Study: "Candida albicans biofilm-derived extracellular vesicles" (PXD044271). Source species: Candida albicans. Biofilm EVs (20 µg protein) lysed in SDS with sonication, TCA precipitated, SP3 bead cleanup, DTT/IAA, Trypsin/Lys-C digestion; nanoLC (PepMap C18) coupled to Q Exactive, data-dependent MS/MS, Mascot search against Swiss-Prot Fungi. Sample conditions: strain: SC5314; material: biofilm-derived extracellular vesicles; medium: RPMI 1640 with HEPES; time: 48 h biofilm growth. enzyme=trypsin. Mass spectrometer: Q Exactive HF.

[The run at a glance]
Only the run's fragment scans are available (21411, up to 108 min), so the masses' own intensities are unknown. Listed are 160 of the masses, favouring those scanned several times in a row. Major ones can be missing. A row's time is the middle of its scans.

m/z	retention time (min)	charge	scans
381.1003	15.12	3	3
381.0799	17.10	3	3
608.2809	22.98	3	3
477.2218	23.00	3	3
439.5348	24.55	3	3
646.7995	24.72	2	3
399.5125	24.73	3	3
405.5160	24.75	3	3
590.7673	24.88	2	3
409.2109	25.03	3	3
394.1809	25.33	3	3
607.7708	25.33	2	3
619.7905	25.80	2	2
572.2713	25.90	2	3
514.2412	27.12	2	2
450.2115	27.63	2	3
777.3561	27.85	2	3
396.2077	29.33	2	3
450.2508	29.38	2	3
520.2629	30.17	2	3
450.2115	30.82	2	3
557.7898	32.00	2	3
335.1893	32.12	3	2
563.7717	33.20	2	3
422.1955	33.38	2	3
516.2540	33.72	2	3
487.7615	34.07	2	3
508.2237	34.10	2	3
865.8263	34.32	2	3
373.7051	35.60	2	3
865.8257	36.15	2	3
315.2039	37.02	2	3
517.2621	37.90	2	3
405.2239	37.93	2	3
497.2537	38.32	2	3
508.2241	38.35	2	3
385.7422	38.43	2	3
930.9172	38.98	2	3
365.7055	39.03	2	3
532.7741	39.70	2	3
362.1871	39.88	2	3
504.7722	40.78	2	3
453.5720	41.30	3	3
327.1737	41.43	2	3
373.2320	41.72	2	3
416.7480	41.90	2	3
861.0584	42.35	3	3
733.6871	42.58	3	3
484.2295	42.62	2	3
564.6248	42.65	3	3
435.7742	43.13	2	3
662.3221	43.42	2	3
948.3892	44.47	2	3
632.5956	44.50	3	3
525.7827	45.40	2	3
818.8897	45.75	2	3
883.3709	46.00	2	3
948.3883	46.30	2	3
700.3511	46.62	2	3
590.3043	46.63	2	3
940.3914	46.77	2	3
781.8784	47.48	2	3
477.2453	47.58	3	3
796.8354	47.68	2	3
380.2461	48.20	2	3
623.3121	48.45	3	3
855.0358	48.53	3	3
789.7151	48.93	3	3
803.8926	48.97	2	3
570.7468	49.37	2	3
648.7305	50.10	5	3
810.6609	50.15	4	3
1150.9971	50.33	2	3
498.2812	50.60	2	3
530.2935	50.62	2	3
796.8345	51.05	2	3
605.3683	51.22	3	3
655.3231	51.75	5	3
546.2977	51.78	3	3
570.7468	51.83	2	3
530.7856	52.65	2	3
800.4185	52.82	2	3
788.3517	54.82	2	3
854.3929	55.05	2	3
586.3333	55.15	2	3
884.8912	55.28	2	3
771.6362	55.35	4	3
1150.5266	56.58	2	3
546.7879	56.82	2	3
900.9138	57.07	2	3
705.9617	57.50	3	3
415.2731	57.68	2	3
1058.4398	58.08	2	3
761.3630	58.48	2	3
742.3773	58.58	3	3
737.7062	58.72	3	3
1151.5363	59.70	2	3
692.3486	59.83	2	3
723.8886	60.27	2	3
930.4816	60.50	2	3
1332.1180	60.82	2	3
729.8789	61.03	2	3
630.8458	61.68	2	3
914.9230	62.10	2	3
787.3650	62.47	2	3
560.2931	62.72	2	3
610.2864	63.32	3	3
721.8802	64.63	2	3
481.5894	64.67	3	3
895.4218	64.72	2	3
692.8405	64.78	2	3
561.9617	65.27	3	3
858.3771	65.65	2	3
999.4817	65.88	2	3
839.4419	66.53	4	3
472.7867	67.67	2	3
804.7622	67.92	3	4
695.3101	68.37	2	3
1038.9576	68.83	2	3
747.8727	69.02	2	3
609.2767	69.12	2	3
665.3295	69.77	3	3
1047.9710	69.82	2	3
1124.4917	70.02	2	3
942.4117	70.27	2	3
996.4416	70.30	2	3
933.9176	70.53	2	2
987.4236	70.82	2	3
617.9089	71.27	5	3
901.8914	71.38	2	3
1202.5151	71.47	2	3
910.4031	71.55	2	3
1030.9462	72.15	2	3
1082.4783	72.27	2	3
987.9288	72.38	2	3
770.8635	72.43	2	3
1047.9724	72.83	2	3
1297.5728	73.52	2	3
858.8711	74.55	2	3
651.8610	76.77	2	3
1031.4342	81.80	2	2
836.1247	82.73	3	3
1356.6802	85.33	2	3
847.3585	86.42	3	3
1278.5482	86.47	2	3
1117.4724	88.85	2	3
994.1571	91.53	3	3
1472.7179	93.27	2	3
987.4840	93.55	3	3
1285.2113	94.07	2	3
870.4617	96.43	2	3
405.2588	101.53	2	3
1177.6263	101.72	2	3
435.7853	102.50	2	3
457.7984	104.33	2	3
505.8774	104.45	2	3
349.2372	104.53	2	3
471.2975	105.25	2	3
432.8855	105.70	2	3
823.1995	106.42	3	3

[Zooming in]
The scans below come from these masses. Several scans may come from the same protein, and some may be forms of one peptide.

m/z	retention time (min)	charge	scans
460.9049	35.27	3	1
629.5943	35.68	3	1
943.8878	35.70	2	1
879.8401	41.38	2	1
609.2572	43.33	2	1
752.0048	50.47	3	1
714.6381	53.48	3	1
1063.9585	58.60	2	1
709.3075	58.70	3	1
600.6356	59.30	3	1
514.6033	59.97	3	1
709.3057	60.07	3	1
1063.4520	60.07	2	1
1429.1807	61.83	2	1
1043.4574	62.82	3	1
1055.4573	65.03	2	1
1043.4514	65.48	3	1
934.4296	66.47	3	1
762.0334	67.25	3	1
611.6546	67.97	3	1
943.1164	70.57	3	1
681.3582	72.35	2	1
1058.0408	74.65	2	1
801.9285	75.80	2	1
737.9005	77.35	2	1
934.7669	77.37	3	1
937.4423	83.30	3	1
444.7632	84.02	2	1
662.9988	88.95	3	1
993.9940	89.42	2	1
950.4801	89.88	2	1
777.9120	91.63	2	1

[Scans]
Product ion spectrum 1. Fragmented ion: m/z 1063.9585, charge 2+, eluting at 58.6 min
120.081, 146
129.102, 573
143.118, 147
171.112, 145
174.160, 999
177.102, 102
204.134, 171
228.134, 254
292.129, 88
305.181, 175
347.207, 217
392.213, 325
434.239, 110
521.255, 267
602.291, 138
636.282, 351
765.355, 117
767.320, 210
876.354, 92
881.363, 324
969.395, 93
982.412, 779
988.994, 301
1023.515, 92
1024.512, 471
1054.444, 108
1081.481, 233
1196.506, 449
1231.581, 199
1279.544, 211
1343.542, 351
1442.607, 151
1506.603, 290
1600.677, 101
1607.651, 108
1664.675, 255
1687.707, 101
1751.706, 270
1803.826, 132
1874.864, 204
What each peak is: 204.134 (y2 +GK); 305.181 (y3 +T); 392.213 (y4 +S); 521.255 (y5 +E); 636.282 (y6 +D); 767.320 (y7 +M); 881.363 (y8 +N); 982.412 (y9 +T); 1081.481 (y10 +V); 1196.506 (y11 +D); 1343.542 (y12 +M[Oxidation]); 1506.603 (y13 +Y); 1607.651 (y14 +T); 1664.675 (y15 +G); 1751.706 (y16 +S); 876.354 (y16(2+)); 171.112 (b2 +GI); 228.134 (b3 +G); 129.102 (y1-H2O); 1279.544 (y12-CH4SO); 1442.607 (y13-CH4SO); 1600.677 (y15-CH4SO); 1687.707 (y16-CH4SO); 969.395 (y18-H2O(2+)); 602.291 (b7-H2O); 765.355 (b8-H2O); 143.118 (a2); 1054.444 (p-H2O(2+)); 292.129 (internal GFS); 120.081 (immonium F)
Top candidate: GIGFSGTYM[Oxidation]DVTNMDESTGK picked at isotope +1 99%

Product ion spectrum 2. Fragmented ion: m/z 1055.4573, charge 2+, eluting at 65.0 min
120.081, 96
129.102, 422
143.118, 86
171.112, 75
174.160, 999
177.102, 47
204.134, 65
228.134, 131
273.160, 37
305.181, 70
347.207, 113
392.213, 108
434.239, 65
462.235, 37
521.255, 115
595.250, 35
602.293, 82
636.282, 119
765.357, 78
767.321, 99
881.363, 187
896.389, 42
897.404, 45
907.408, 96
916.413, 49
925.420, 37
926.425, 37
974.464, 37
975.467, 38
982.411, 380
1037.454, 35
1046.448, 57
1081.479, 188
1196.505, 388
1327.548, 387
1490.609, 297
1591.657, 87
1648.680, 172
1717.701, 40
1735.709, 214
What each peak is: 204.134 (y2 +GK); 305.181 (y3 +T); 392.213 (y4 +S); 521.255 (y5 +E); 636.282 (y6 +D); 767.321 (y7 +M); 881.363 (y8 +N); 982.411 (y9 +T); 1081.479 (y10 +V); 1196.505 (y11 +D); 1327.548 (y12 +M); 1490.609 (y13 +Y); 1591.657 (y14 +T); 1648.680 (y15 +G); 1735.709 (y16 +S); 171.112 (b2 +GI); 228.134 (b3 +G); 462.235 (b5 +FS); 129.102 (y1-H2O); 1717.701 (y16-H2O); 602.293 (b7-H2O); 765.357 (b8-H2O); 896.389 (b9-H2O); 143.118 (a2); 434.239 (a5); 1046.448 (p-H2O(2+)); 120.081 (immonium F)
Top candidate: GIGFSGTYMDVTNMDESTGK 99%

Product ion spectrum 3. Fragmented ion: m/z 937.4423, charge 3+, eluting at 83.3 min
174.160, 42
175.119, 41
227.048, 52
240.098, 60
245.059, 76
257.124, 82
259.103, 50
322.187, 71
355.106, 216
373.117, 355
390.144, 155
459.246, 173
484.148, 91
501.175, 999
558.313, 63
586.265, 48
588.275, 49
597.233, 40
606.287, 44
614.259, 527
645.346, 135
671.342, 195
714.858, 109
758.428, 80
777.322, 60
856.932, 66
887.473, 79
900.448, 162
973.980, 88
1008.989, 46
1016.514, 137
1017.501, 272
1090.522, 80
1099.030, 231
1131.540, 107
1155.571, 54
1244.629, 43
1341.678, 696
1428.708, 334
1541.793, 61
What each peak is: 175.119 (y1 +R); 322.187 (y2 +F); 459.246 (y3 +H); 558.313 (y4 +V); 645.346 (y5 +S); 758.428 (y6 +L); 887.473 (y7 +E); 1016.514 (y8 +E); 1131.540 (y9 +D); 1244.629 (y10 +L); 1341.678 (y11 +P); 671.342 (y11(2+)); 1428.708 (y12 +S); 714.858 (y12(2+)); 1541.793 (y13 +L); 856.932 (y15(2+) +GN); 900.448 (y16(2+) +S); 973.980 (y17(2+) +F); 1017.501 (y18(2+) +S); 1099.030 (y19(2+) +Y); 1155.571 (y20(2+) +L); 245.059 (b2 +C[Pyro-carbamidomethyl]T); 373.117 (b3 +Q); 501.175 (b4 +Q); 614.259 (b5 +L); 777.322 (b6 +Y); 1008.989 (y18-NH3(2+)); 1090.522 (y19-NH3(2+)); 227.048 (b2-H2O); 355.106 (b3-H2O); 484.148 (b4-NH3); 597.233 (b5-NH3); 586.265 (a5); 257.124 (internal QQ); 259.103 (internal SGN)
Top candidate: C[Pyro-carbamidomethyl]TQQLYSFSGNLSPLDEELSVHFR 75% or something unlisted 25%

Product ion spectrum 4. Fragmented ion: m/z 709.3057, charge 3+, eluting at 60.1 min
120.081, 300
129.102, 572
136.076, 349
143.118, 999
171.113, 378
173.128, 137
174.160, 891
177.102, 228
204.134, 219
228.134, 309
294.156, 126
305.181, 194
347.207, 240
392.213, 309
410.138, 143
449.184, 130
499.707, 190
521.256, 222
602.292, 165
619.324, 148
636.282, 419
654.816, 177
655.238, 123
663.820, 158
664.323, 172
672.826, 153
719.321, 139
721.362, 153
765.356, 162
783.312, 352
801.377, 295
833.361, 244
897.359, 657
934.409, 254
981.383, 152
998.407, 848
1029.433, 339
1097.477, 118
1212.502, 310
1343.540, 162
Against scan 2, this peptide measures about 16.00 Da heavier. The peaks in common include that scan's b2, b3, y2, y3, y4, y5 and y6. Moved by the same mass: that scan's y7 to 783.312, y8 to 897.359, y9 to 998.407, y10 to 1097.477, y11 to 1212.502.
What each peak is: 204.134 (y2 +GK); 305.181 (y3 +T); 392.213 (y4 +S); 521.256 (y5 +E); 636.282 (y6 +D); 783.312 (y7 +M[Oxidation]); 897.359 (y8 +N); 449.184 (y8(2+)); 998.407 (y9 +T); 499.707 (y9(2+)); 1097.477 (y10 +V); 1212.502 (y11 +D); 1343.540 (y12 +M); 171.113 (b2 +GI); 228.134 (b3 +G); 1029.433 (b10); 129.102 (y1-H2O); 719.321 (y7-CH4SO); 833.361 (y8-CH4SO); 934.409 (y9-CH4SO); 981.383 (y9-NH3); 602.292 (b7-H2O); 765.356 (b8-H2O); 143.118 (a2); 410.138 (internal YMD); 120.081 (immonium F); 136.076 (immonium Y)
Top candidate: GIGFSGTYMDVTNM[Oxidation]DESTGK 99%

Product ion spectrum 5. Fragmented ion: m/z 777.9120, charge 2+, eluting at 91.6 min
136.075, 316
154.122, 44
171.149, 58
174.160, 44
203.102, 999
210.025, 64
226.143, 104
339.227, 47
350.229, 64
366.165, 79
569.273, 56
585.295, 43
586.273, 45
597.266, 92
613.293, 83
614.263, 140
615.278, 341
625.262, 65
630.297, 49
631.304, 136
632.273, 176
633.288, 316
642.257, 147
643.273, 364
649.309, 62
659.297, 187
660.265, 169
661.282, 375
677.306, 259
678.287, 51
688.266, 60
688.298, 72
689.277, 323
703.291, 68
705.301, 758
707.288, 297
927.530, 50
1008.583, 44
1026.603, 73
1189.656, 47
What each peak is: 203.102 (y2 +PS); 366.165 (y3 +Y); 927.530 (b9); 1026.603 (b10 +V); 1189.656 (b11 +Y); 1008.583 (b10-H2O); 136.075 (immonium Y)
Top candidate: GPLTLLQFGVYYPS 70% or something unlisted 30%

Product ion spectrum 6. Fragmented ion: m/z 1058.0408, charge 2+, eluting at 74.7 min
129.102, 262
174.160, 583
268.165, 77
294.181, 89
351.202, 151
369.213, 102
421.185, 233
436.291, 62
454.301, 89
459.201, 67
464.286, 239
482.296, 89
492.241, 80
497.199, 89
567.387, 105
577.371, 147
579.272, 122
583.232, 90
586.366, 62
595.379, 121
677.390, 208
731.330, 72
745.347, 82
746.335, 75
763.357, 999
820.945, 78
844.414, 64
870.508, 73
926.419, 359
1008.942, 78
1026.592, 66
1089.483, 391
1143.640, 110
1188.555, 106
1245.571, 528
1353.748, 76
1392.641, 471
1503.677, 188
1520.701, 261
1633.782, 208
What each peak is: 492.241 (y5); 579.272 (y6 +S); 763.357 (y8 +PS); 926.419 (y9 +Y); 1089.483 (y10 +Y); 1188.555 (y11 +V); 1245.571 (y12 +G); 1392.641 (y13 +F); 1520.701 (y14 +Q); 1633.782 (y15 +L); 268.165 (b3 +GPL); 369.213 (b4 +T); 482.296 (b5 +L); 595.379 (b6 +L); 870.508 (b8 +QF); 1026.592 (b10 +GV); 129.102 (y1-H2O); 745.347 (y8-H2O); 746.335 (y8-NH3); 1503.677 (y14-NH3); 351.202 (b4-H2O); 464.286 (b5-H2O); 577.371 (b6-H2O); 454.301 (a5); 567.387 (a6)
Top candidate: GPLTLLQFGVYYPSSSGNSK 99%

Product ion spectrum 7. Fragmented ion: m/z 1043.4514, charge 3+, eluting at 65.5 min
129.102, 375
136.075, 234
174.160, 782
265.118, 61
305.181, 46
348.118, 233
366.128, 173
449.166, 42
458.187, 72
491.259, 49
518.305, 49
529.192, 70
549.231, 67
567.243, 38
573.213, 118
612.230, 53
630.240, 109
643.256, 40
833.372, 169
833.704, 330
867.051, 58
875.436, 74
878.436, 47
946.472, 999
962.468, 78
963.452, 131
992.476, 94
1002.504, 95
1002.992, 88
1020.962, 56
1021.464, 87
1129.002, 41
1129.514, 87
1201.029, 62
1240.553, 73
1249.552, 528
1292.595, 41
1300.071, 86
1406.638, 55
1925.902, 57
What each peak is: 305.181 (y3 +SAK); 491.259 (y4 +W); 878.436 (y9); 992.476 (y11 +GG); 1292.595 (y13 +YH); 1406.638 (y14 +N); 1925.902 (y18); 963.452 (y18(2+)); 1020.962 (y19(2+) +N[Deamidated]); 1129.002 (y21(2+) +TD); 1201.029 (y23(2+) +GS); 1249.552 (y24(2+) +P); 1300.071 (y25(2+) +T); 366.128 (b3 +DSY); 529.192 (b4 +Y); 630.240 (b5 +T); 129.102 (y1-H2O); 1240.553 (y24-H2O(2+)); 348.118 (b3-H2O); 612.230 (b5-H2O); 458.187 (internal PGSTD); 573.213 (internal PGSTDN[Deamidated]); 136.075 (immonium Y); 1021.464 (y19(2+) 13C)
Top candidate: DSYYTPGSTDN[Deamidated]C[Carbamidomethyl]VFLNYHGGSGSGVWSAK picked at isotope +1 90%

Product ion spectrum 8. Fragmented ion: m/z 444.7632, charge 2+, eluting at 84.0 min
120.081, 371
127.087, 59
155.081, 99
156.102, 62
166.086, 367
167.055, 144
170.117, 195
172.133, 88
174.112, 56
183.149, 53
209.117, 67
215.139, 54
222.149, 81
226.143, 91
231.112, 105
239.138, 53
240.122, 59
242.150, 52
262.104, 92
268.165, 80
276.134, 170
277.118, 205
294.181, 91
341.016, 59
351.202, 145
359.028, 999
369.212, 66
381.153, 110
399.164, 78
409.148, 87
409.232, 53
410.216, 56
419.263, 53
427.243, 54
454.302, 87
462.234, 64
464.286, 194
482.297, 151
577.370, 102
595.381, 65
Compared with scan 6, this peptide measures about 1226.56 Da lighter. The peaks in common include scan 6's b3, b4, b5 and b6. Moved by the same mass: that scan's y13 to 166.086 (y1 here).
What each peak is: 166.086 (y1 +F); 155.081 (b2 +GP); 268.165 (b3 +L); 369.212 (b4 +T); 482.297 (b5 +L); 595.381 (b6 +L); 276.134 (y2-H2O); 277.118 (y2-NH3); 351.202 (b4-H2O); 464.286 (b5-H2O); 577.370 (b6-H2O); 127.087 (a2); 454.302 (a5); 120.081 (immonium F)
Top candidate: GPLTLLQF 99%

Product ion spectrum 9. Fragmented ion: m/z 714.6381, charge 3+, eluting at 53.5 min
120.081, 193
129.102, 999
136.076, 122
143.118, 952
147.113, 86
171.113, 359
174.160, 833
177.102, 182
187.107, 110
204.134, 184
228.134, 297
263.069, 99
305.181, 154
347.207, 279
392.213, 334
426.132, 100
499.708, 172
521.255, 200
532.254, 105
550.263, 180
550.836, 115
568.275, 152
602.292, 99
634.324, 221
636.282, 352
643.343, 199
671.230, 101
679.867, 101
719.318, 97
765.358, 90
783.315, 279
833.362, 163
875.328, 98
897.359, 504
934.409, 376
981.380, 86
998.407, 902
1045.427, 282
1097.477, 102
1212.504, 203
Against scan 4, the neutral mass is about 16.00 Da heavier. The peaks in common include that scan's y5, y6, y7, y8, y9, y9(2+), y10 and y11. Moved by the same mass: scan 4's b10 to 1045.427.
What each peak is: 147.113 (y1 +K); 204.134 (y2 +G); 305.181 (y3 +T); 392.213 (y4 +S); 521.255 (y5 +E); 636.282 (y6 +D); 783.315 (y7 +M[Oxidation]); 897.359 (y8 +N); 998.407 (y9 +T); 499.708 (y9(2+)); 1097.477 (y10 +V); 1212.504 (y11 +D); 171.113 (b2 +GI); 228.134 (b3 +G); 1045.427 (b10); 129.102 (y1-H2O); 187.107 (y2-NH3); 719.318 (y7-CH4SO); 833.362 (y8-CH4SO); 934.409 (y9-CH4SO); 981.380 (y9-NH3); 602.292 (b7-H2O); 765.358 (b8-H2O); 143.118 (a2); 263.069 (internal M[Oxidation]D); 426.132 (internal YM[Oxidation]D); 120.081 (immonium F); 136.076 (immonium Y)
Top candidate: GIGFSGTYM[Oxidation]DVTNM[Oxidation]DESTGK 99%

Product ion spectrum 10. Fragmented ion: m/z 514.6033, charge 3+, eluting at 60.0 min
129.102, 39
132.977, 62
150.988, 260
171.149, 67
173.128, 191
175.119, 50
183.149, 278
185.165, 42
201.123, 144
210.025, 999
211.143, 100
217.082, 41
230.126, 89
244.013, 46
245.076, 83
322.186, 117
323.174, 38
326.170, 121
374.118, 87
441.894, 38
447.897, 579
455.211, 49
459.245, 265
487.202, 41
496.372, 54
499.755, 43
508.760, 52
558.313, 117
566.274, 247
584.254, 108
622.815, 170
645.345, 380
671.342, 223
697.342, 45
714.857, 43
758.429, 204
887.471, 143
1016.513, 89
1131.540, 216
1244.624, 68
What each peak is: 175.119 (y1 +R); 322.186 (y2 +F); 459.245 (y3 +H); 230.126 (y3(2+)); 558.313 (y4 +V); 645.345 (y5 +S); 323.174 (y5(2+)); 758.429 (y6 +L); 887.471 (y7 +E); 1016.513 (y8 +E); 508.760 (y8(2+)); 1131.540 (y9 +D); 566.274 (y9(2+)); 1244.624 (y10 +L); 622.815 (y10(2+)); 671.342 (y11(2+) +P); 447.897 (y11(3+)); 714.857 (y12(2+) +S); 201.123 (b2 +LS); 499.755 (y8-H2O(2+)); 173.128 (a2); 183.149 (internal PL-CO); 211.143 (internal PL); 217.082 (internal DE-CO); 245.076 (internal DE); 326.170 (internal PLD); 374.118 (internal DEE); 455.211 (internal PLDE); 487.202 (internal LDEE); 584.254 (internal PLDEE); 697.342 (internal PLDEEL)
Top candidate: LSPLDEELSVHFR 99%

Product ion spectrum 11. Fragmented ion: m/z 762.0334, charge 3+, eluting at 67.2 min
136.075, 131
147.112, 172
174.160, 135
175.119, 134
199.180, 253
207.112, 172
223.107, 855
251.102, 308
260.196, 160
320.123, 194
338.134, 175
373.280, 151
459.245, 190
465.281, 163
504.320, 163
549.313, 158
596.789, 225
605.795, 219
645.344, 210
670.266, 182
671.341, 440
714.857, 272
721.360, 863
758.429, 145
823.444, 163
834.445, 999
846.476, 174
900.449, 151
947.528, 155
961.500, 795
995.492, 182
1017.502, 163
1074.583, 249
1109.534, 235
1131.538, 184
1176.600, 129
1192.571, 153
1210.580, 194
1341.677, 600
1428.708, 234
Compared with scan 10, this peptide measures about 742.29 Da heavier. Shared peaks include scan 10's y1, y3, y5, y6, y9, y11(2+) and y12(2+).
What each peak is: 175.119 (y1 +R); 459.245 (y3 +HF); 645.344 (y5 +SV); 758.429 (y6 +L); 1131.538 (y9 +DEE); 1341.677 (y11 +PL); 671.341 (y11(2+)); 1428.708 (y12 +S); 714.857 (y12(2+)); 900.449 (y16(2+)); 1017.502 (y18(2+) +SF); 251.102 (b2 +SY); 338.134 (b3 +S); 320.123 (b3-H2O); 223.107 (a2); 136.075 (immonium Y)
Top candidate: SYSFSGNLSPLDEELSVHFR 99%

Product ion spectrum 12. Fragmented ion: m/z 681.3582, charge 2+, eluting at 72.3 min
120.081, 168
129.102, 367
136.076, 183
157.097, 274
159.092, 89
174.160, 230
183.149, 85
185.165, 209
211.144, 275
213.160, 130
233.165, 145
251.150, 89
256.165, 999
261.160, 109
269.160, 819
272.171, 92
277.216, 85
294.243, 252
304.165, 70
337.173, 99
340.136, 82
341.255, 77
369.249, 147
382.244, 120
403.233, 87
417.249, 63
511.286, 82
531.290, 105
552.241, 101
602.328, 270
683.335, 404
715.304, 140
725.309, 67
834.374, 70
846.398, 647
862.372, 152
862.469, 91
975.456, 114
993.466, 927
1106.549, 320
What each peak is: 269.160 (y2 +HI); 382.244 (y3 +I); 511.286 (y4 +E); 683.335 (y6 +GD); 846.398 (y7 +Y); 993.466 (y8 +F); 1106.549 (y9 +I); 157.097 (b2 +GV); 256.165 (b3 +V); 369.249 (b4 +I); 251.150 (y2-H2O); 975.456 (y8-H2O); 129.102 (a2); 341.255 (a4); 185.165 (internal VI-CO); 213.160 (internal VI); 233.165 (internal IF-CO); 261.160 (internal IF); 120.081 (immonium F); 136.076 (immonium Y)
Top candidate: GVVIFYGDEIHI 99%

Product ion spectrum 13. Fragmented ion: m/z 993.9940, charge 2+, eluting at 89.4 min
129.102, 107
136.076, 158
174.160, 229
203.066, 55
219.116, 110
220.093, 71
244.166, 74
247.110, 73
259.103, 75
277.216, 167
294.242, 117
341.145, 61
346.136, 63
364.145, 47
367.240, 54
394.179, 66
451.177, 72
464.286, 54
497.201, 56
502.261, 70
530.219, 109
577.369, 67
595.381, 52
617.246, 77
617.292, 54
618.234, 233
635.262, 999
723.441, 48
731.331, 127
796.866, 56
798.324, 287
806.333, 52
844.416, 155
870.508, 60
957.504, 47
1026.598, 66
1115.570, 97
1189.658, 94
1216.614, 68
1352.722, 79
Against scan 6, this peptide measures about 128.09 Da lighter. Recurring here: scan 6's b6, b8 and b10. Shifted by that mass: that scan's y5 to 364.145 (y4 here), y6 to 451.177 (y5 here), y8 to 635.262 (y7 here), y9 to 798.324 (y8 here).
What each peak is: 220.093 (y2 +NS); 364.145 (y4 +SG); 451.177 (y5 +S); 635.262 (y7 +PS); 798.324 (y8 +Y); 595.381 (b6); 723.441 (b7 +Q); 870.508 (b8 +F); 1026.598 (b10 +GV); 1189.658 (b11 +Y); 1352.722 (b12 +Y); 203.066 (y2-NH3); 259.103 (y3-H2O); 346.136 (y4-H2O); 617.246 (y7-H2O); 618.234 (y7-NH3); 464.286 (b5-H2O); 577.369 (b6-H2O); 530.219 (internal PSSSGN); 136.076 (immonium Y)
Top candidate: GPLTLLQFGVYYPSSSGNS 99%

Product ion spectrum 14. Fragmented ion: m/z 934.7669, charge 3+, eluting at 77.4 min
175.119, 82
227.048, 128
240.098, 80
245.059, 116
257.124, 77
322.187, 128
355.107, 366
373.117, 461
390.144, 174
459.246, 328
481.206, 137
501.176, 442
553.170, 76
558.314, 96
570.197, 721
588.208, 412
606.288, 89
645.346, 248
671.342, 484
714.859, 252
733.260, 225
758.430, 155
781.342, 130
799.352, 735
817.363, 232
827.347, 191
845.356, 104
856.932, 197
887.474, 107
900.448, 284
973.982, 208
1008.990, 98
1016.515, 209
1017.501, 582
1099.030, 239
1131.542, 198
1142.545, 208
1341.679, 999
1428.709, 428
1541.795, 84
What each peak is: 175.119 (y1 +R); 322.187 (y2 +F); 459.246 (y3 +H); 558.314 (y4 +V); 645.346 (y5 +S); 758.430 (y6 +L); 887.474 (y7 +E); 1016.515 (y8 +E); 1131.542 (y9 +D); 1341.679 (y11 +PL); 671.342 (y11(2+)); 1428.709 (y12 +S); 714.859 (y12(2+)); 1541.795 (y13 +L); 856.932 (y15(2+) +GN); 900.448 (y16(2+) +S); 973.982 (y17(2+) +F); 1017.501 (y18(2+) +S); 1099.030 (y19(2+) +Y); 1142.545 (y20(2+) +S); 390.144 (b3 +C[Carbamidomethyl]TQ); 1008.990 (y18-NH3(2+)); 373.117 (b3-NH3); 501.176 (b4-NH3); 588.208 (b5-NH3); 257.124 (internal QQ)
Top candidate: C[Carbamidomethyl]TQQSYSFSGNLSPLDEELSVHFR picked at isotope +1 99%

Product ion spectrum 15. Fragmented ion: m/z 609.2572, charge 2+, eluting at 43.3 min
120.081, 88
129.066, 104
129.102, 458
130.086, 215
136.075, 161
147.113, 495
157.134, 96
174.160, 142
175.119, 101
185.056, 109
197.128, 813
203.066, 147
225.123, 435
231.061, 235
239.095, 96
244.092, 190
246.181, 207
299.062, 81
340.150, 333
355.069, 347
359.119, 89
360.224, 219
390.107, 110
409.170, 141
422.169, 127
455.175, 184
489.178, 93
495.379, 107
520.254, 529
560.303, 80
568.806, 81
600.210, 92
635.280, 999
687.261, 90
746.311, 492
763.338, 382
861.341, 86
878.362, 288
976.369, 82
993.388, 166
What each peak is: 147.113 (y1 +K); 246.181 (y2 +V); 360.224 (y3 +N); 520.254 (y4 +C[Carbamidomethyl]); 635.280 (y5 +D); 763.338 (y6 +Q); 878.362 (y7 +D); 993.388 (y8 +D); 225.123 (b2 +[Gln->pyro-Glu]-QI); 340.150 (b3 +D); 455.175 (b4 +D); 129.102 (y1-H2O); 130.086 (y1-NH3); 746.311 (y6-NH3); 861.341 (y7-NH3); 976.369 (y8-NH3); 197.128 (a2); 203.066 (internal DD-CO); 231.061 (internal DD); 244.092 (internal DQ); 359.119 (internal DDQ); 390.107 (internal DC[Carbamidomethyl]N); 489.178 (internal DC[Carbamidomethyl]NV)
Top candidate: [Gln->pyro-Glu]-QIDDQDC[Carbamidomethyl]NVK 99%

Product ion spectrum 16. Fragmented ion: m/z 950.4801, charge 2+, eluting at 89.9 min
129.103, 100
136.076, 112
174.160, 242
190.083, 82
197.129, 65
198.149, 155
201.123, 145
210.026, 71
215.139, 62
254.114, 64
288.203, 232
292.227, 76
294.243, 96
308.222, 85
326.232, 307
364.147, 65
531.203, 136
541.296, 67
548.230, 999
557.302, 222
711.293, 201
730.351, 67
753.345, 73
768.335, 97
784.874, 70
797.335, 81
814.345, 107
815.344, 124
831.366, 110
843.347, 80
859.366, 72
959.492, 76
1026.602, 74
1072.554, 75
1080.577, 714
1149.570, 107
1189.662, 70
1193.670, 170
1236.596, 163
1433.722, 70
Relative to scan 13, this peptide measures about 87.03 Da lighter. Shared peaks include that scan's b10 and b11. Moved by the same mass: that scan's y5 to 364.147 (y4 here), y7 to 548.230 (y6 here), y8 to 711.293 (y7 here).
What each peak is: 190.083 (y2 +GN); 364.147 (y4 +SS); 548.230 (y6 +PS); 711.293 (y7 +Y); 1026.602 (b10); 1189.662 (b11 +Y); 531.203 (y6-NH3); 136.076 (immonium Y)
Top candidate: GPLTLLQFGVYYPSSSGN 85% or something unlisted 15%

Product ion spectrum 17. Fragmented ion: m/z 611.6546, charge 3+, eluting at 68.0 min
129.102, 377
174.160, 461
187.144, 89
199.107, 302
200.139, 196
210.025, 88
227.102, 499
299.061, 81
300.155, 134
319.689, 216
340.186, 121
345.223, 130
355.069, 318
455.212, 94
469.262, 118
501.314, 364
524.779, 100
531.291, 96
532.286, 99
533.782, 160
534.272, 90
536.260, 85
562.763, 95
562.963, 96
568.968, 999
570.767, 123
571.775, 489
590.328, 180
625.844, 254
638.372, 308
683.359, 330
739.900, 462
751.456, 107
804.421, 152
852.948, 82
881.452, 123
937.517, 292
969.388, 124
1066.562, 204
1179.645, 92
What each peak is: 345.223 (y3 +IGR); 501.314 (y5 +GV); 638.372 (y6 +H); 319.689 (y6(2+)); 751.456 (y7 +I); 937.517 (y9 +GE); 469.262 (y9(2+)); 1066.562 (y10 +E); 533.782 (y10(2+)); 1179.645 (y11 +L); 590.328 (y11(2+)); 625.844 (y12(2+) +A); 683.359 (y13(2+) +D); 739.900 (y14(2+) +I); 804.421 (y15(2+) +E); 852.948 (y16(2+) +P); 568.968 (y16(3+)); 524.779 (y10-H2O(2+)); 199.107 (internal PE-CO); 227.102 (internal PE); 300.155 (internal IDA); 340.186 (internal PEI); 455.212 (internal PEID)
Top candidate: GAPEIDALEGEIHGVIGR 99%

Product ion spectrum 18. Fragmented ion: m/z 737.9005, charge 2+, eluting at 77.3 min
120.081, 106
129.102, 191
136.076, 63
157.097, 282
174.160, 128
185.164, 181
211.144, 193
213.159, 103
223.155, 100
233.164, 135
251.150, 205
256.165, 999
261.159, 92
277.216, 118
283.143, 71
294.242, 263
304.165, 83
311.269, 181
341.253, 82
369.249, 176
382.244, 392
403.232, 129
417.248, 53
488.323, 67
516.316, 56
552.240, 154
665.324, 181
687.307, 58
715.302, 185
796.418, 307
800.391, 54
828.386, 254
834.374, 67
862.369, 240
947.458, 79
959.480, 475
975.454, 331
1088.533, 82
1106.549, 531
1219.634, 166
Compared with scan 12, the neutral mass is about 113.08 Da heavier. Shared peaks include that scan's b2, b3 and b4. Shifted by that mass: that scan's y2 to 382.244 (y3 here), y6 to 796.418 (y7 here), y7 to 959.480 (y8 here), y8 to 1106.549 (y9 here), y9 to 1219.634 (y10 here).
What each peak is: 382.244 (y3 +HIL); 796.418 (y7); 959.480 (y8 +Y); 1106.549 (y9 +F); 1219.634 (y10 +I); 157.097 (b2 +GV); 256.165 (b3 +V); 369.249 (b4 +I); 516.316 (b5 +F); 1088.533 (y9-H2O); 129.102 (a2); 341.253 (a4); 488.323 (a5); 185.164 (internal VI-CO); 213.159 (internal VI); 223.155 (internal IH-CO); 233.164 (internal IF-CO); 251.150 (internal IH); 261.159 (internal IF); 120.081 (immonium F); 136.076 (immonium Y)
Top candidate: GVVIFYGDEIHIL 99%

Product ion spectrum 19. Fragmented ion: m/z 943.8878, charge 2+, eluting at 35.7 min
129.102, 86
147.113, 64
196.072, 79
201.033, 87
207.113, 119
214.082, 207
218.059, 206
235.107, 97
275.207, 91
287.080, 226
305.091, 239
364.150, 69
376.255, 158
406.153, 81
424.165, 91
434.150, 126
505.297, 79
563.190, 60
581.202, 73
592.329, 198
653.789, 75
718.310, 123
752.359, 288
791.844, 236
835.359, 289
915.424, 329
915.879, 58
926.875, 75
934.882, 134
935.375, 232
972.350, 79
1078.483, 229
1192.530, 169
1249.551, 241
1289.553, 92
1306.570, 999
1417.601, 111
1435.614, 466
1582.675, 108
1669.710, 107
What each peak is: 147.113 (y1 +K); 275.207 (y2 +K); 376.255 (y3 +T); 505.297 (y4 +E); 592.329 (y5 +S); 752.359 (y6 +C[Carbamidomethyl]); 915.424 (y7 +Y); 1078.483 (y8 +Y); 1192.530 (y9 +N); 1249.551 (y10 +G); 1306.570 (y11 +G); 653.789 (y11(2+)); 1435.614 (y12 +E); 718.310 (y12(2+)); 1582.675 (y13 +F); 791.844 (y13(2+)); 1669.710 (y14 +S); 835.359 (y14(2+)); 218.059 (b2 +GC[Carbamidomethyl]); 305.091 (b3 +S); 581.202 (b5 +FE); 972.350 (b9); 129.102 (y1-H2O); 1289.553 (y11-NH3); 1417.601 (y12-H2O); 287.080 (b3-H2O); 434.150 (b4-H2O); 563.190 (b5-H2O); 934.882 (p-H2O(2+)); 935.375 (p-NH3(2+)); 207.113 (internal SF-CO); 235.107 (internal SF); 364.150 (internal SFE)
Top candidate: GC[Carbamidomethyl]SFEGGNYYC[Carbamidomethyl]SETKK 99%

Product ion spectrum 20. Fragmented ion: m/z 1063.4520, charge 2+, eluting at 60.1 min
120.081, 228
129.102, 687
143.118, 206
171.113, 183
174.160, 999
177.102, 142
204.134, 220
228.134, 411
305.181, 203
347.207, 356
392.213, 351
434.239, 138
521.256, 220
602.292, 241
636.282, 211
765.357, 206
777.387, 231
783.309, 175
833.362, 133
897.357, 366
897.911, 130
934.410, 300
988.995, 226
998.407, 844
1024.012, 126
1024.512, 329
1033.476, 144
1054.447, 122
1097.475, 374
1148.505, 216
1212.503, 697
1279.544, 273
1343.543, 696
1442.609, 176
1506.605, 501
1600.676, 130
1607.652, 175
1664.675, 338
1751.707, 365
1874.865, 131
The same neutral mass as scan 4, at another charge and at about the same time. Shared peaks include scan 4's y4, y5, y6, y8, y9, y10, y11 and y12.
What each peak is: 204.134 (y2 +GK); 305.181 (y3 +T); 392.213 (y4 +S); 521.256 (y5 +E); 636.282 (y6 +D); 897.357 (y8 +NM[Oxidation]); 998.407 (y9 +T); 1097.475 (y10 +V); 1212.503 (y11 +D); 1343.543 (y12 +M); 1506.605 (y13 +Y); 1607.652 (y14 +T); 1664.675 (y15 +G); 1751.707 (y16 +S); 171.113 (b2 +GI); 228.134 (b3 +G); 129.102 (y1-H2O); 833.362 (y8-CH4SO); 934.410 (y9-CH4SO); 1033.476 (y10-CH4SO); 1148.505 (y11-CH4SO); 1279.544 (y12-CH4SO); 1442.609 (y13-CH4SO); 1600.676 (y15-CH4SO); 602.292 (b7-H2O); 765.357 (b8-H2O); 143.118 (a2); 1054.447 (p-H2O(2+)); 120.081 (immonium F)
Top candidate: GIGFSGTYMDVTNM[Oxidation]DESTGK 99%

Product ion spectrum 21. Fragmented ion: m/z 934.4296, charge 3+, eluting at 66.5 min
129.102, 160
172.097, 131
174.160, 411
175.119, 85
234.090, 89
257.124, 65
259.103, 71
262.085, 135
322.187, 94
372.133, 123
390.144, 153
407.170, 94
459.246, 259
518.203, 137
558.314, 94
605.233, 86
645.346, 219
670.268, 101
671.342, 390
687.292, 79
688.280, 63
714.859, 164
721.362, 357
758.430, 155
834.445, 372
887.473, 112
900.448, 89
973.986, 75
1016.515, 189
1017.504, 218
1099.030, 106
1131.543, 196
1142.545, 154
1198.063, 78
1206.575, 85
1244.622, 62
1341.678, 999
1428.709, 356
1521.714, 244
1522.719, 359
Relative to scan 11, the neutral mass is about 517.19 Da heavier. Shared peaks include that scan's y6, y9, y11, y11(2+), y12, y12(2+), y16(2+) and y18(2+).
What each peak is: 175.119 (y1 +R); 322.187 (y2 +F); 459.246 (y3 +H); 558.314 (y4 +V); 645.346 (y5 +S); 758.430 (y6 +L); 887.473 (y7 +E); 1016.515 (y8 +E); 1131.543 (y9 +D); 1244.622 (y10 +L); 1341.678 (y11 +P); 671.342 (y11(2+)); 1428.709 (y12 +S); 714.859 (y12(2+)); 900.448 (y16(2+)); 973.986 (y17(2+) +F); 1017.504 (y18(2+) +S); 1099.030 (y19(2+) +Y); 1142.545 (y20(2+) +S); 1206.575 (y21(2+) +Q); 262.085 (b2 +C[Carbamidomethyl]T); 390.144 (b3 +Q); 518.203 (b4 +Q); 605.233 (b5 +S); 1198.063 (y21-NH3(2+)); 372.133 (b3-H2O); 234.090 (a2); 257.124 (internal QQ); 259.103 (internal SGN)
Top candidate: C[Carbamidomethyl]TQQSYSFSGNLSPLDEELSVHFR 99%

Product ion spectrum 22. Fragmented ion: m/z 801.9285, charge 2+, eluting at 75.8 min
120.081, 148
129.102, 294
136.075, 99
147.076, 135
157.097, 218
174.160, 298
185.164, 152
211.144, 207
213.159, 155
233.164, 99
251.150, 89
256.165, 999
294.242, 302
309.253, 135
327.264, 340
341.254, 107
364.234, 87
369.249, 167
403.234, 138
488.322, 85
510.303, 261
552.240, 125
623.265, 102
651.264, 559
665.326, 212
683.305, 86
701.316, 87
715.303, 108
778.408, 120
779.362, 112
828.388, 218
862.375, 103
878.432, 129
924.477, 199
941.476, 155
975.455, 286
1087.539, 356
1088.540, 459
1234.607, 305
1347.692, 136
Relative to scan 18, this peptide measures about 128.06 Da heavier. The peaks in common include scan 18's b2, b3 and b4. Moved by the same mass: that scan's y3 to 510.303 (y4 here), y7 to 924.477 (y8 here), y8 to 1087.539 (y9 here), y9 to 1234.607 (y10 here), y10 to 1347.692 (y11 here).
What each peak is: 147.076 (y1 +Q); 510.303 (y4 +HIL); 924.477 (y8); 1087.539 (y9 +Y); 1234.607 (y10 +F); 1347.692 (y11 +I); 157.097 (b2 +GV); 256.165 (b3 +V); 369.249 (b4 +I); 129.102 (a2); 341.254 (a4); 364.234 (internal IHI); 120.081 (immonium F); 136.075 (immonium Y); 1088.540 (y9 13C)
Top candidate: GVVIFYGDEIHILQ 99%

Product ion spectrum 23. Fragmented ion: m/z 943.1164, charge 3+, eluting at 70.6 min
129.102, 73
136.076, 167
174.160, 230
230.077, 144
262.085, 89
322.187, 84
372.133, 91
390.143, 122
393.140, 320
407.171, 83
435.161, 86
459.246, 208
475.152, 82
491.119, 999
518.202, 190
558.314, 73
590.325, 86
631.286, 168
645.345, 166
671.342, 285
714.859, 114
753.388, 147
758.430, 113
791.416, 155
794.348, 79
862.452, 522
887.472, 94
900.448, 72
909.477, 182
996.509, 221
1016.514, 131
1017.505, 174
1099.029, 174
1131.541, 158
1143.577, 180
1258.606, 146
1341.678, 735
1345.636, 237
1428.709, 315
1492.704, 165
Against scan 10, the neutral mass is about 1285.54 Da heavier. Shared peaks include that scan's y4, y5, y6, y7, y8, y9, y11(2+) and y12(2+).
What each peak is: 322.187 (y2 +FR); 459.246 (y3 +H); 558.314 (y4 +V); 645.345 (y5 +S); 758.430 (y6 +L); 887.472 (y7 +E); 1016.514 (y8 +E); 1131.541 (y9 +D); 1341.678 (y11 +PL); 671.342 (y11(2+)); 1428.709 (y12 +S); 714.859 (y12(2+)); 900.448 (y16(2+)); 1017.505 (y18(2+) +SF); 1099.029 (y19(2+) +Y); 262.085 (b2 +C[Carbamidomethyl]T); 390.143 (b3 +Q); 518.202 (b4 +Q); 631.286 (b5 +L); 794.348 (b6 +Y); 372.133 (b3-H2O); 136.076 (immonium Y)
Top candidate: C[Carbamidomethyl]TQQLYSFSGNLSPLDEELSVHFR 99%

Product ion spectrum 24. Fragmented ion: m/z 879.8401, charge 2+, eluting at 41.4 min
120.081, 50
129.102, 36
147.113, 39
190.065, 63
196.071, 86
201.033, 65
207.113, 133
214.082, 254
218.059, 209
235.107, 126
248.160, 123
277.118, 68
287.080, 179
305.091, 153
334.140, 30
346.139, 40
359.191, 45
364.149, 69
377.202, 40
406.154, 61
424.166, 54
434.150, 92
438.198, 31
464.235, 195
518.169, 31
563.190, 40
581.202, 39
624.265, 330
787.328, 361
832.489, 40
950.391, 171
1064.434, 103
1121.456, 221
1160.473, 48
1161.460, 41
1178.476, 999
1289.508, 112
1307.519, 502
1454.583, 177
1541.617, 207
Against scan 19, the neutral mass is about 128.10 Da lighter. Shared peaks include that scan's b2, b3, b5 and y1. Moved by the same mass: that scan's y3 to 248.160 (y2 here), y4 to 377.202 (y3 here), y5 to 464.235 (y4 here), y6 to 624.265 (y5 here), y7 to 787.328 (y6 here).
What each peak is: 147.113 (y1 +K); 248.160 (y2 +T); 377.202 (y3 +E); 464.235 (y4 +S); 624.265 (y5 +C[Carbamidomethyl]); 787.328 (y6 +Y); 950.391 (y7 +Y); 1064.434 (y8 +N); 1121.456 (y9 +G); 1178.476 (y10 +G); 1307.519 (y11 +E); 1454.583 (y12 +F); 1541.617 (y13 +S); 218.059 (b2 +GC[Carbamidomethyl]); 305.091 (b3 +S); 581.202 (b5 +FE); 129.102 (y1-H2O); 359.191 (y3-H2O); 1160.473 (y10-H2O); 1161.460 (y10-NH3); 1289.508 (y11-H2O); 287.080 (b3-H2O); 434.150 (b4-H2O); 563.190 (b5-H2O); 190.065 (a2); 207.113 (internal SF-CO); 235.107 (internal SF); 277.118 (internal FE); 334.140 (internal FEG); 346.139 (internal SFE-H2O); 364.149 (internal SFE); 120.081 (immonium F)
Top candidate: GC[Carbamidomethyl]SFEGGNYYC[Carbamidomethyl]SETK 99%

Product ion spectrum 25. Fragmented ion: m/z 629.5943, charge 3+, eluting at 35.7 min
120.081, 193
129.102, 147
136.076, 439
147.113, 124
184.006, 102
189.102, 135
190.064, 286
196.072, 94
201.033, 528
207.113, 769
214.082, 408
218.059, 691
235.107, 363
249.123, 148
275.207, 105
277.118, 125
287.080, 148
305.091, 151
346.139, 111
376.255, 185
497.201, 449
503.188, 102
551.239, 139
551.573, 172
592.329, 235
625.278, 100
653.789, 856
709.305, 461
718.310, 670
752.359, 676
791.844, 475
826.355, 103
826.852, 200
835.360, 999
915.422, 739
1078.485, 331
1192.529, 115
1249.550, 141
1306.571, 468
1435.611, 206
The same neutral mass as scan 19, in a different charge state and at about the same time. Recurring here: scan 19's y9, y10, y11, y11(2+), y12, y12(2+), y13(2+) and y14(2+).
What each peak is: 147.113 (y1 +K); 275.207 (y2 +K); 376.255 (y3 +T); 592.329 (y5 +SE); 752.359 (y6 +C[Carbamidomethyl]); 915.422 (y7 +Y); 1078.485 (y8 +Y); 1192.529 (y9 +N); 1249.550 (y10 +G); 625.278 (y10(2+)); 1306.571 (y11 +G); 653.789 (y11(2+)); 1435.611 (y12 +E); 718.310 (y12(2+)); 791.844 (y13(2+) +F); 835.360 (y14(2+) +S); 218.059 (b2 +GC[Carbamidomethyl]); 305.091 (b3 +S); 129.102 (y1-H2O); 709.305 (y12-H2O(2+)); 826.355 (y14-H2O(2+)); 826.852 (y14-NH3(2+)); 287.080 (b3-H2O); 190.064 (a2); 207.113 (internal SF-CO); 235.107 (internal SF); 249.123 (internal FE-CO); 277.118 (internal FE); 120.081 (immonium F); 136.076 (immonium Y)
Top candidate: GC[Carbamidomethyl]SFEGGNYYC[Carbamidomethyl]SETKK 99%

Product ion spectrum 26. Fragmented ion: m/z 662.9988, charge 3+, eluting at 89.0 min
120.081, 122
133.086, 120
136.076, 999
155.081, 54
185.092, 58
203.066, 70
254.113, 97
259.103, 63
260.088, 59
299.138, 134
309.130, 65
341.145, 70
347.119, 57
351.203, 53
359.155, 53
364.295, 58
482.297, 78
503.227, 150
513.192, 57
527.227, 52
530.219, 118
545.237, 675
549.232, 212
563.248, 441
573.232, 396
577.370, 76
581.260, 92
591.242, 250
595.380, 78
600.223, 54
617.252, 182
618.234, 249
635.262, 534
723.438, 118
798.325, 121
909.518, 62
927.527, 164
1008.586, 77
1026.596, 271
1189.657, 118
The same neutral mass as scan 13, in a different charge state and at about the same time. The peaks in common include scan 13's b6, b7, b10, b11, y7 and y8.
What each peak is: 635.262 (y7); 798.325 (y8 +Y); 155.081 (b2 +GP); 482.297 (b5 +LTL); 595.380 (b6 +L); 723.438 (b7 +Q); 927.527 (b9 +FG); 1026.596 (b10 +V); 1189.657 (b11 +Y); 203.066 (y2-NH3); 259.103 (y3-H2O); 260.088 (y3-NH3); 347.119 (y4-NH3); 617.252 (y7-H2O); 618.234 (y7-NH3); 351.203 (b4-H2O); 577.370 (b6-H2O); 909.518 (b9-H2O); 1008.586 (b10-H2O); 185.092 (internal PS); 359.155 (internal PSSS); 530.219 (internal PSSSGN); 120.081 (immonium F); 136.076 (immonium Y)
Top candidate: GPLTLLQFGVYYPSSSGNS 90%

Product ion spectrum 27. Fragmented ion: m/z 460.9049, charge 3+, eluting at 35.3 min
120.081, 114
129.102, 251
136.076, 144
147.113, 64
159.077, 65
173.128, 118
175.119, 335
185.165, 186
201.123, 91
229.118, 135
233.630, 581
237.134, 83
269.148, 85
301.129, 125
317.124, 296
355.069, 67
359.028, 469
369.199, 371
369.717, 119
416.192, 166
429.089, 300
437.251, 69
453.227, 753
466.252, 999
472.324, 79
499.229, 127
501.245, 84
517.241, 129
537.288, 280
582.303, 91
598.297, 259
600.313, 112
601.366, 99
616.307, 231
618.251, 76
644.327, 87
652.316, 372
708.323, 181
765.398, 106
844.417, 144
What each peak is: nothing assigned
Top candidate: not identified

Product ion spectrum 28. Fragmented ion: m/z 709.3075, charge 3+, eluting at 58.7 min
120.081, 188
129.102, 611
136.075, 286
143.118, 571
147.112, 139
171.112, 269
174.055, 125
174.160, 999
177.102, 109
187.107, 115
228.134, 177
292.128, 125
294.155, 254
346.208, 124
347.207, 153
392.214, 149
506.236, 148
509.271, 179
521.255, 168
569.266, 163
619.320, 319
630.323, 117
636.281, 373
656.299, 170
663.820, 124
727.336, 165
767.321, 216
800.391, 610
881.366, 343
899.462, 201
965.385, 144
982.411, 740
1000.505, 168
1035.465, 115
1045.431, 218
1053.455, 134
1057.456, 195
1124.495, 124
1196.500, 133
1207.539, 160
The same precursor as scan 4. A modification may sit on another residue here, which would move the fragments between the two sites. Recurring here: that scan's b2, b3, y4, y5 and y6.
What each peak is: 147.112 (y1 +K); 392.214 (y4 +STG); 521.255 (y5 +E); 636.281 (y6 +D); 767.321 (y7 +M); 881.366 (y8 +N); 982.411 (y9 +T); 1196.500 (y11 +DV); 171.112 (b2 +GI); 228.134 (b3 +G); 1045.431 (b10); 129.102 (y1-H2O); 187.107 (y2-NH3); 965.385 (y9-NH3); 143.118 (a2); 292.128 (internal GFS); 120.081 (immonium F); 136.075 (immonium Y)
Top candidate: GIGFSGTYM[Oxidation]DVTNMDESTGK 99%

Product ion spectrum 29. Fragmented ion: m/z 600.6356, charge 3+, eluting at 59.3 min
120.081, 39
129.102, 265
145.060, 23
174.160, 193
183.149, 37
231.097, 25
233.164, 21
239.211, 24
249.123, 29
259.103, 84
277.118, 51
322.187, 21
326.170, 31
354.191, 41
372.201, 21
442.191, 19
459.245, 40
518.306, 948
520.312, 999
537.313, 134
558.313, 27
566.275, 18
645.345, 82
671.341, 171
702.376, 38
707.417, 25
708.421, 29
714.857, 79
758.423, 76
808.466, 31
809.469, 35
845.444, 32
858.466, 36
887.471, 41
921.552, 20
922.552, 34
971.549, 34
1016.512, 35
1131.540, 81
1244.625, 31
Compared with scan 10, the neutral mass is about 258.10 Da heavier. The peaks in common include that scan's y6, y7, y8, y9, y9(2+), y10, y11(2+) and y12(2+).
What each peak is: 322.187 (y2 +FR); 459.245 (y3 +H); 558.313 (y4 +V); 645.345 (y5 +S); 758.423 (y6 +L); 887.471 (y7 +E); 1016.512 (y8 +E); 1131.540 (y9 +D); 566.275 (y9(2+)); 1244.625 (y10 +L); 671.341 (y11(2+) +P); 714.857 (y12(2+) +S); 145.060 (b2 +SG); 259.103 (b3 +N); 442.191 (b5-NH3); 326.170 (internal PLD); 120.081 (immonium F)
Top candidate: SGNLSPLDEELSVHFR 99%

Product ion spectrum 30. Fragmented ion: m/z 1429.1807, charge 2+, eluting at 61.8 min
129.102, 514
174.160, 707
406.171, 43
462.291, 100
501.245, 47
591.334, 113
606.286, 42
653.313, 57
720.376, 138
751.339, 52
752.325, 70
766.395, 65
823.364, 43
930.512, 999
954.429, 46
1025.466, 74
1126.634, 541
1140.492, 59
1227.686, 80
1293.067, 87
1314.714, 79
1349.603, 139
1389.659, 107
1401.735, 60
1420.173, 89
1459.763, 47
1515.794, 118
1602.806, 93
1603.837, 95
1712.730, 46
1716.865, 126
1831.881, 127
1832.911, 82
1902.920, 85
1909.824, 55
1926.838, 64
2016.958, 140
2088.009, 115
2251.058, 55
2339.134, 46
What each peak is: 462.291 (y4); 591.334 (y5 +E); 720.376 (y6 +E); 930.512 (y8 +PL); 1126.634 (y10 +PV); 1227.686 (y11 +T); 1314.714 (y12 +S); 1401.735 (y13 +S); 1515.794 (y15 +GG); 1602.806 (y16 +S); 1716.865 (y17 +N); 1831.881 (y18 +D); 1902.920 (y19 +A); 2016.958 (y20 +N); 2088.009 (y21 +A); 2251.058 (y22 +Y); 406.171 (b4); 606.286 (b6 +LS); 954.429 (b9 +YAN); 1025.466 (b10 +A); 1140.492 (b11 +D); 1926.838 (b20); 129.102 (y1-H2O); 501.245 (b5-H2O); 751.339 (b7-H2O); 752.325 (b7-NH3); 823.364 (b8-NH3); 1712.730 (b18-H2O); 1909.824 (b20-NH3); 1420.173 (p-NH3(2+))
Top candidate: FGNSLSYANADNSGGSSTPVPLEETTIK picked at isotope +1 99%

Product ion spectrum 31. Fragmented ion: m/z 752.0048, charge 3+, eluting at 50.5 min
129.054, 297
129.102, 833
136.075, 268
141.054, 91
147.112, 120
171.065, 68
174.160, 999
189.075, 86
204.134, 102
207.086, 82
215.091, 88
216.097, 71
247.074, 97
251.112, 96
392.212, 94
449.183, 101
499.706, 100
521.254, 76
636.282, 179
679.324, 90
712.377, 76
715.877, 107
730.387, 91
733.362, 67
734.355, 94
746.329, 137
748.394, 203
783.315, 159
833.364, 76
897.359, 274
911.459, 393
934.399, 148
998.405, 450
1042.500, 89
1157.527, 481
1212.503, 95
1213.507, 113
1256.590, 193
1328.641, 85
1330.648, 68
Relative to scan 9, this peptide measures about 112.10 Da heavier. Shared peaks include that scan's y4, y5, y6, y7, y8, y9, y9(2+) and y11. Shifted by that mass: scan 9's b10 to 1157.527 (b11 here).
What each peak is: 147.112 (y1 +K); 204.134 (y2 +G); 392.212 (y4 +ST); 521.254 (y5 +E); 636.282 (y6 +D); 783.315 (y7 +M[Oxidation]); 897.359 (y8 +N); 449.183 (y8(2+)); 998.405 (y9 +T); 499.706 (y9(2+)); 1212.503 (y11 +DV); 748.394 (b8); 911.459 (b9 +Y); 1042.500 (b10 +M); 1157.527 (b11 +D); 1256.590 (b12 +V); 679.324 (b13(2+) +T); 129.102 (y1-H2O); 833.364 (y8-CH4SO); 730.387 (b8-H2O); 746.329 (p-NH3(3+)); 216.097 (internal TN); 247.074 (internal MD); 136.075 (immonium Y); 1213.507 (y11 13C)
Top candidate: KGIGFSGTYMDVTNM[Oxidation]DESTGK 99%

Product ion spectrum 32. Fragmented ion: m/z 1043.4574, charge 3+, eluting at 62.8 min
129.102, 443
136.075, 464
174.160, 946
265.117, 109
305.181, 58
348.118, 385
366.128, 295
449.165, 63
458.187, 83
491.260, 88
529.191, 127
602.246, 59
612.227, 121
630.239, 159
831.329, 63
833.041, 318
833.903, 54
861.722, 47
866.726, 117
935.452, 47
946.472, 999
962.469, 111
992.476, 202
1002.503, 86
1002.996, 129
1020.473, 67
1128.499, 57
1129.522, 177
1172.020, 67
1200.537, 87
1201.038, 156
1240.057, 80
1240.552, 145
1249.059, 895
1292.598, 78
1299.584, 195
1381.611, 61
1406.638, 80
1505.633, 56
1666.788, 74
What each peak is: 305.181 (y3 +SAK); 491.260 (y4 +W); 935.452 (y10); 992.476 (y11 +G); 1292.598 (y13 +YH); 1406.638 (y14 +N); 1666.788 (y16 +FL); 833.903 (y16(2+)); 1020.473 (y19(2+) +NC[Carbamidomethyl]V); 1128.499 (y21(2+) +TD); 1172.020 (y22(2+) +S); 1200.537 (y23(2+) +G); 1249.059 (y24(2+) +P); 1299.584 (y25(2+) +T); 366.128 (b3 +DSY); 529.191 (b4 +Y); 630.239 (b5 +T); 129.102 (y1-H2O); 1240.057 (y24-H2O(2+)); 1240.552 (y24-NH3(2+)); 348.118 (b3-H2O); 612.227 (b5-H2O); 602.246 (a5); 265.117 (internal YT); 458.187 (internal PGSTD); 136.075 (immonium Y); 1201.038 (y23(2+) 13C)
Top candidate: DSYYTPGSTDNC[Carbamidomethyl]VFLNYHGGSGSGVWSAK picked at isotope +2 99%

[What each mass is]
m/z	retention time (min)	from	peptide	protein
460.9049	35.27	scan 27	unassigned	-
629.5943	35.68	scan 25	GC[Carbamidomethyl]SFEGGNYYC[Carbamidomethyl]SETKK	TOS1
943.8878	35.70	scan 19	GC[Carbamidomethyl]SFEGGNYYC[Carbamidomethyl]SETKK	TOS1
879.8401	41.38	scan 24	GC[Carbamidomethyl]SFEGGNYYC[Carbamidomethyl]SETK	TOS1
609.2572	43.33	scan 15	[Gln->pyro-Glu]-QIDDQDC[Carbamidomethyl]NVK	TOS1
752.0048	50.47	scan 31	KGIGFSGTYMDVTNM[Oxidation]DESTGK	TOS1
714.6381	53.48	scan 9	GIGFSGTYM[Oxidation]DVTNM[Oxidation]DESTGK	TOS1
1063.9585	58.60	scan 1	GIGFSGTYM[Oxidation]DVTNMDESTGK picked at isotope +1	TOS1
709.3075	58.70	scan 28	GIGFSGTYM[Oxidation]DVTNMDESTGK	TOS1
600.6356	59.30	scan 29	SGNLSPLDEELSVHFR	TOS1
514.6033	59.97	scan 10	LSPLDEELSVHFR	TOS1
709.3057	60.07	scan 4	GIGFSGTYMDVTNM[Oxidation]DESTGK	TOS1
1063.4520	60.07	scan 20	GIGFSGTYMDVTNM[Oxidation]DESTGK	TOS1
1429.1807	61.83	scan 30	FGNSLSYANADNSGGSSTPVPLEETTIK picked at isotope +1	TOS1
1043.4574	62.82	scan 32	DSYYTPGSTDNC[Carbamidomethyl]VFLNYHGGSGSGVWSAK picked at isotope +2	TOS1
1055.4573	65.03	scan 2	GIGFSGTYMDVTNMDESTGK	TOS1
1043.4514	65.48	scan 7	DSYYTPGSTDN[Deamidated]C[Carbamidomethyl]VFLNYHGGSGSGVWSAK picked at isotope +1	TOS1
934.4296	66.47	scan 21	C[Carbamidomethyl]TQQSYSFSGNLSPLDEELSVHFR	TOS1
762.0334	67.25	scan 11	SYSFSGNLSPLDEELSVHFR	TOS1
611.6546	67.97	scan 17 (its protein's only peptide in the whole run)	GAPEIDALEGEIHGVIGR	SKN1 (rests on one peptide)
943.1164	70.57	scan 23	C[Carbamidomethyl]TQQLYSFSGNLSPLDEELSVHFR	a variant or close relative of TOS1
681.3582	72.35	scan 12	GVVIFYGDEIHI	a variant or close relative of TOS1
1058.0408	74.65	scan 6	GPLTLLQFGVYYPSSSGNSK	TOS1
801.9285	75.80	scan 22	GVVIFYGDEIHILQ	a variant or close relative of TOS1
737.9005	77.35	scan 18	GVVIFYGDEIHIL	a variant or close relative of TOS1
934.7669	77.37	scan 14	C[Carbamidomethyl]TQQSYSFSGNLSPLDEELSVHFR picked at isotope +1	TOS1
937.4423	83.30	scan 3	C[Pyro-carbamidomethyl]TQQLYSFSGNLSPLDEELSVHFR (uncertain)	a variant or close relative of TOS1, if the peptide is right
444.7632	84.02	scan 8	GPLTLLQF	TOS1
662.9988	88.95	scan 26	GPLTLLQFGVYYPSSSGNS	TOS1
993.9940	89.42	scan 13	GPLTLLQFGVYYPSSSGNS	TOS1
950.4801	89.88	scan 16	GPLTLLQFGVYYPSSSGN	TOS1
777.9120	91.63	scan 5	GPLTLLQFGVYYPS (uncertain)	TOS1, if the peptide is right

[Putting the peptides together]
- Scans 1, 2, 4, 6, 7, 8, 9, 10, 11, 12, 13, 14, 15, 16, 18, 19, 20, 21, 22, 23, 24, 25, 26, 28, 29, 30, 31 and 32: 19 peptides of Probable circularly permuted 1,3-beta-glucanase TOS1 (TOS1, A0A1D8PJA8) or of its close relatives. Scans 3 and 5 may belong here too.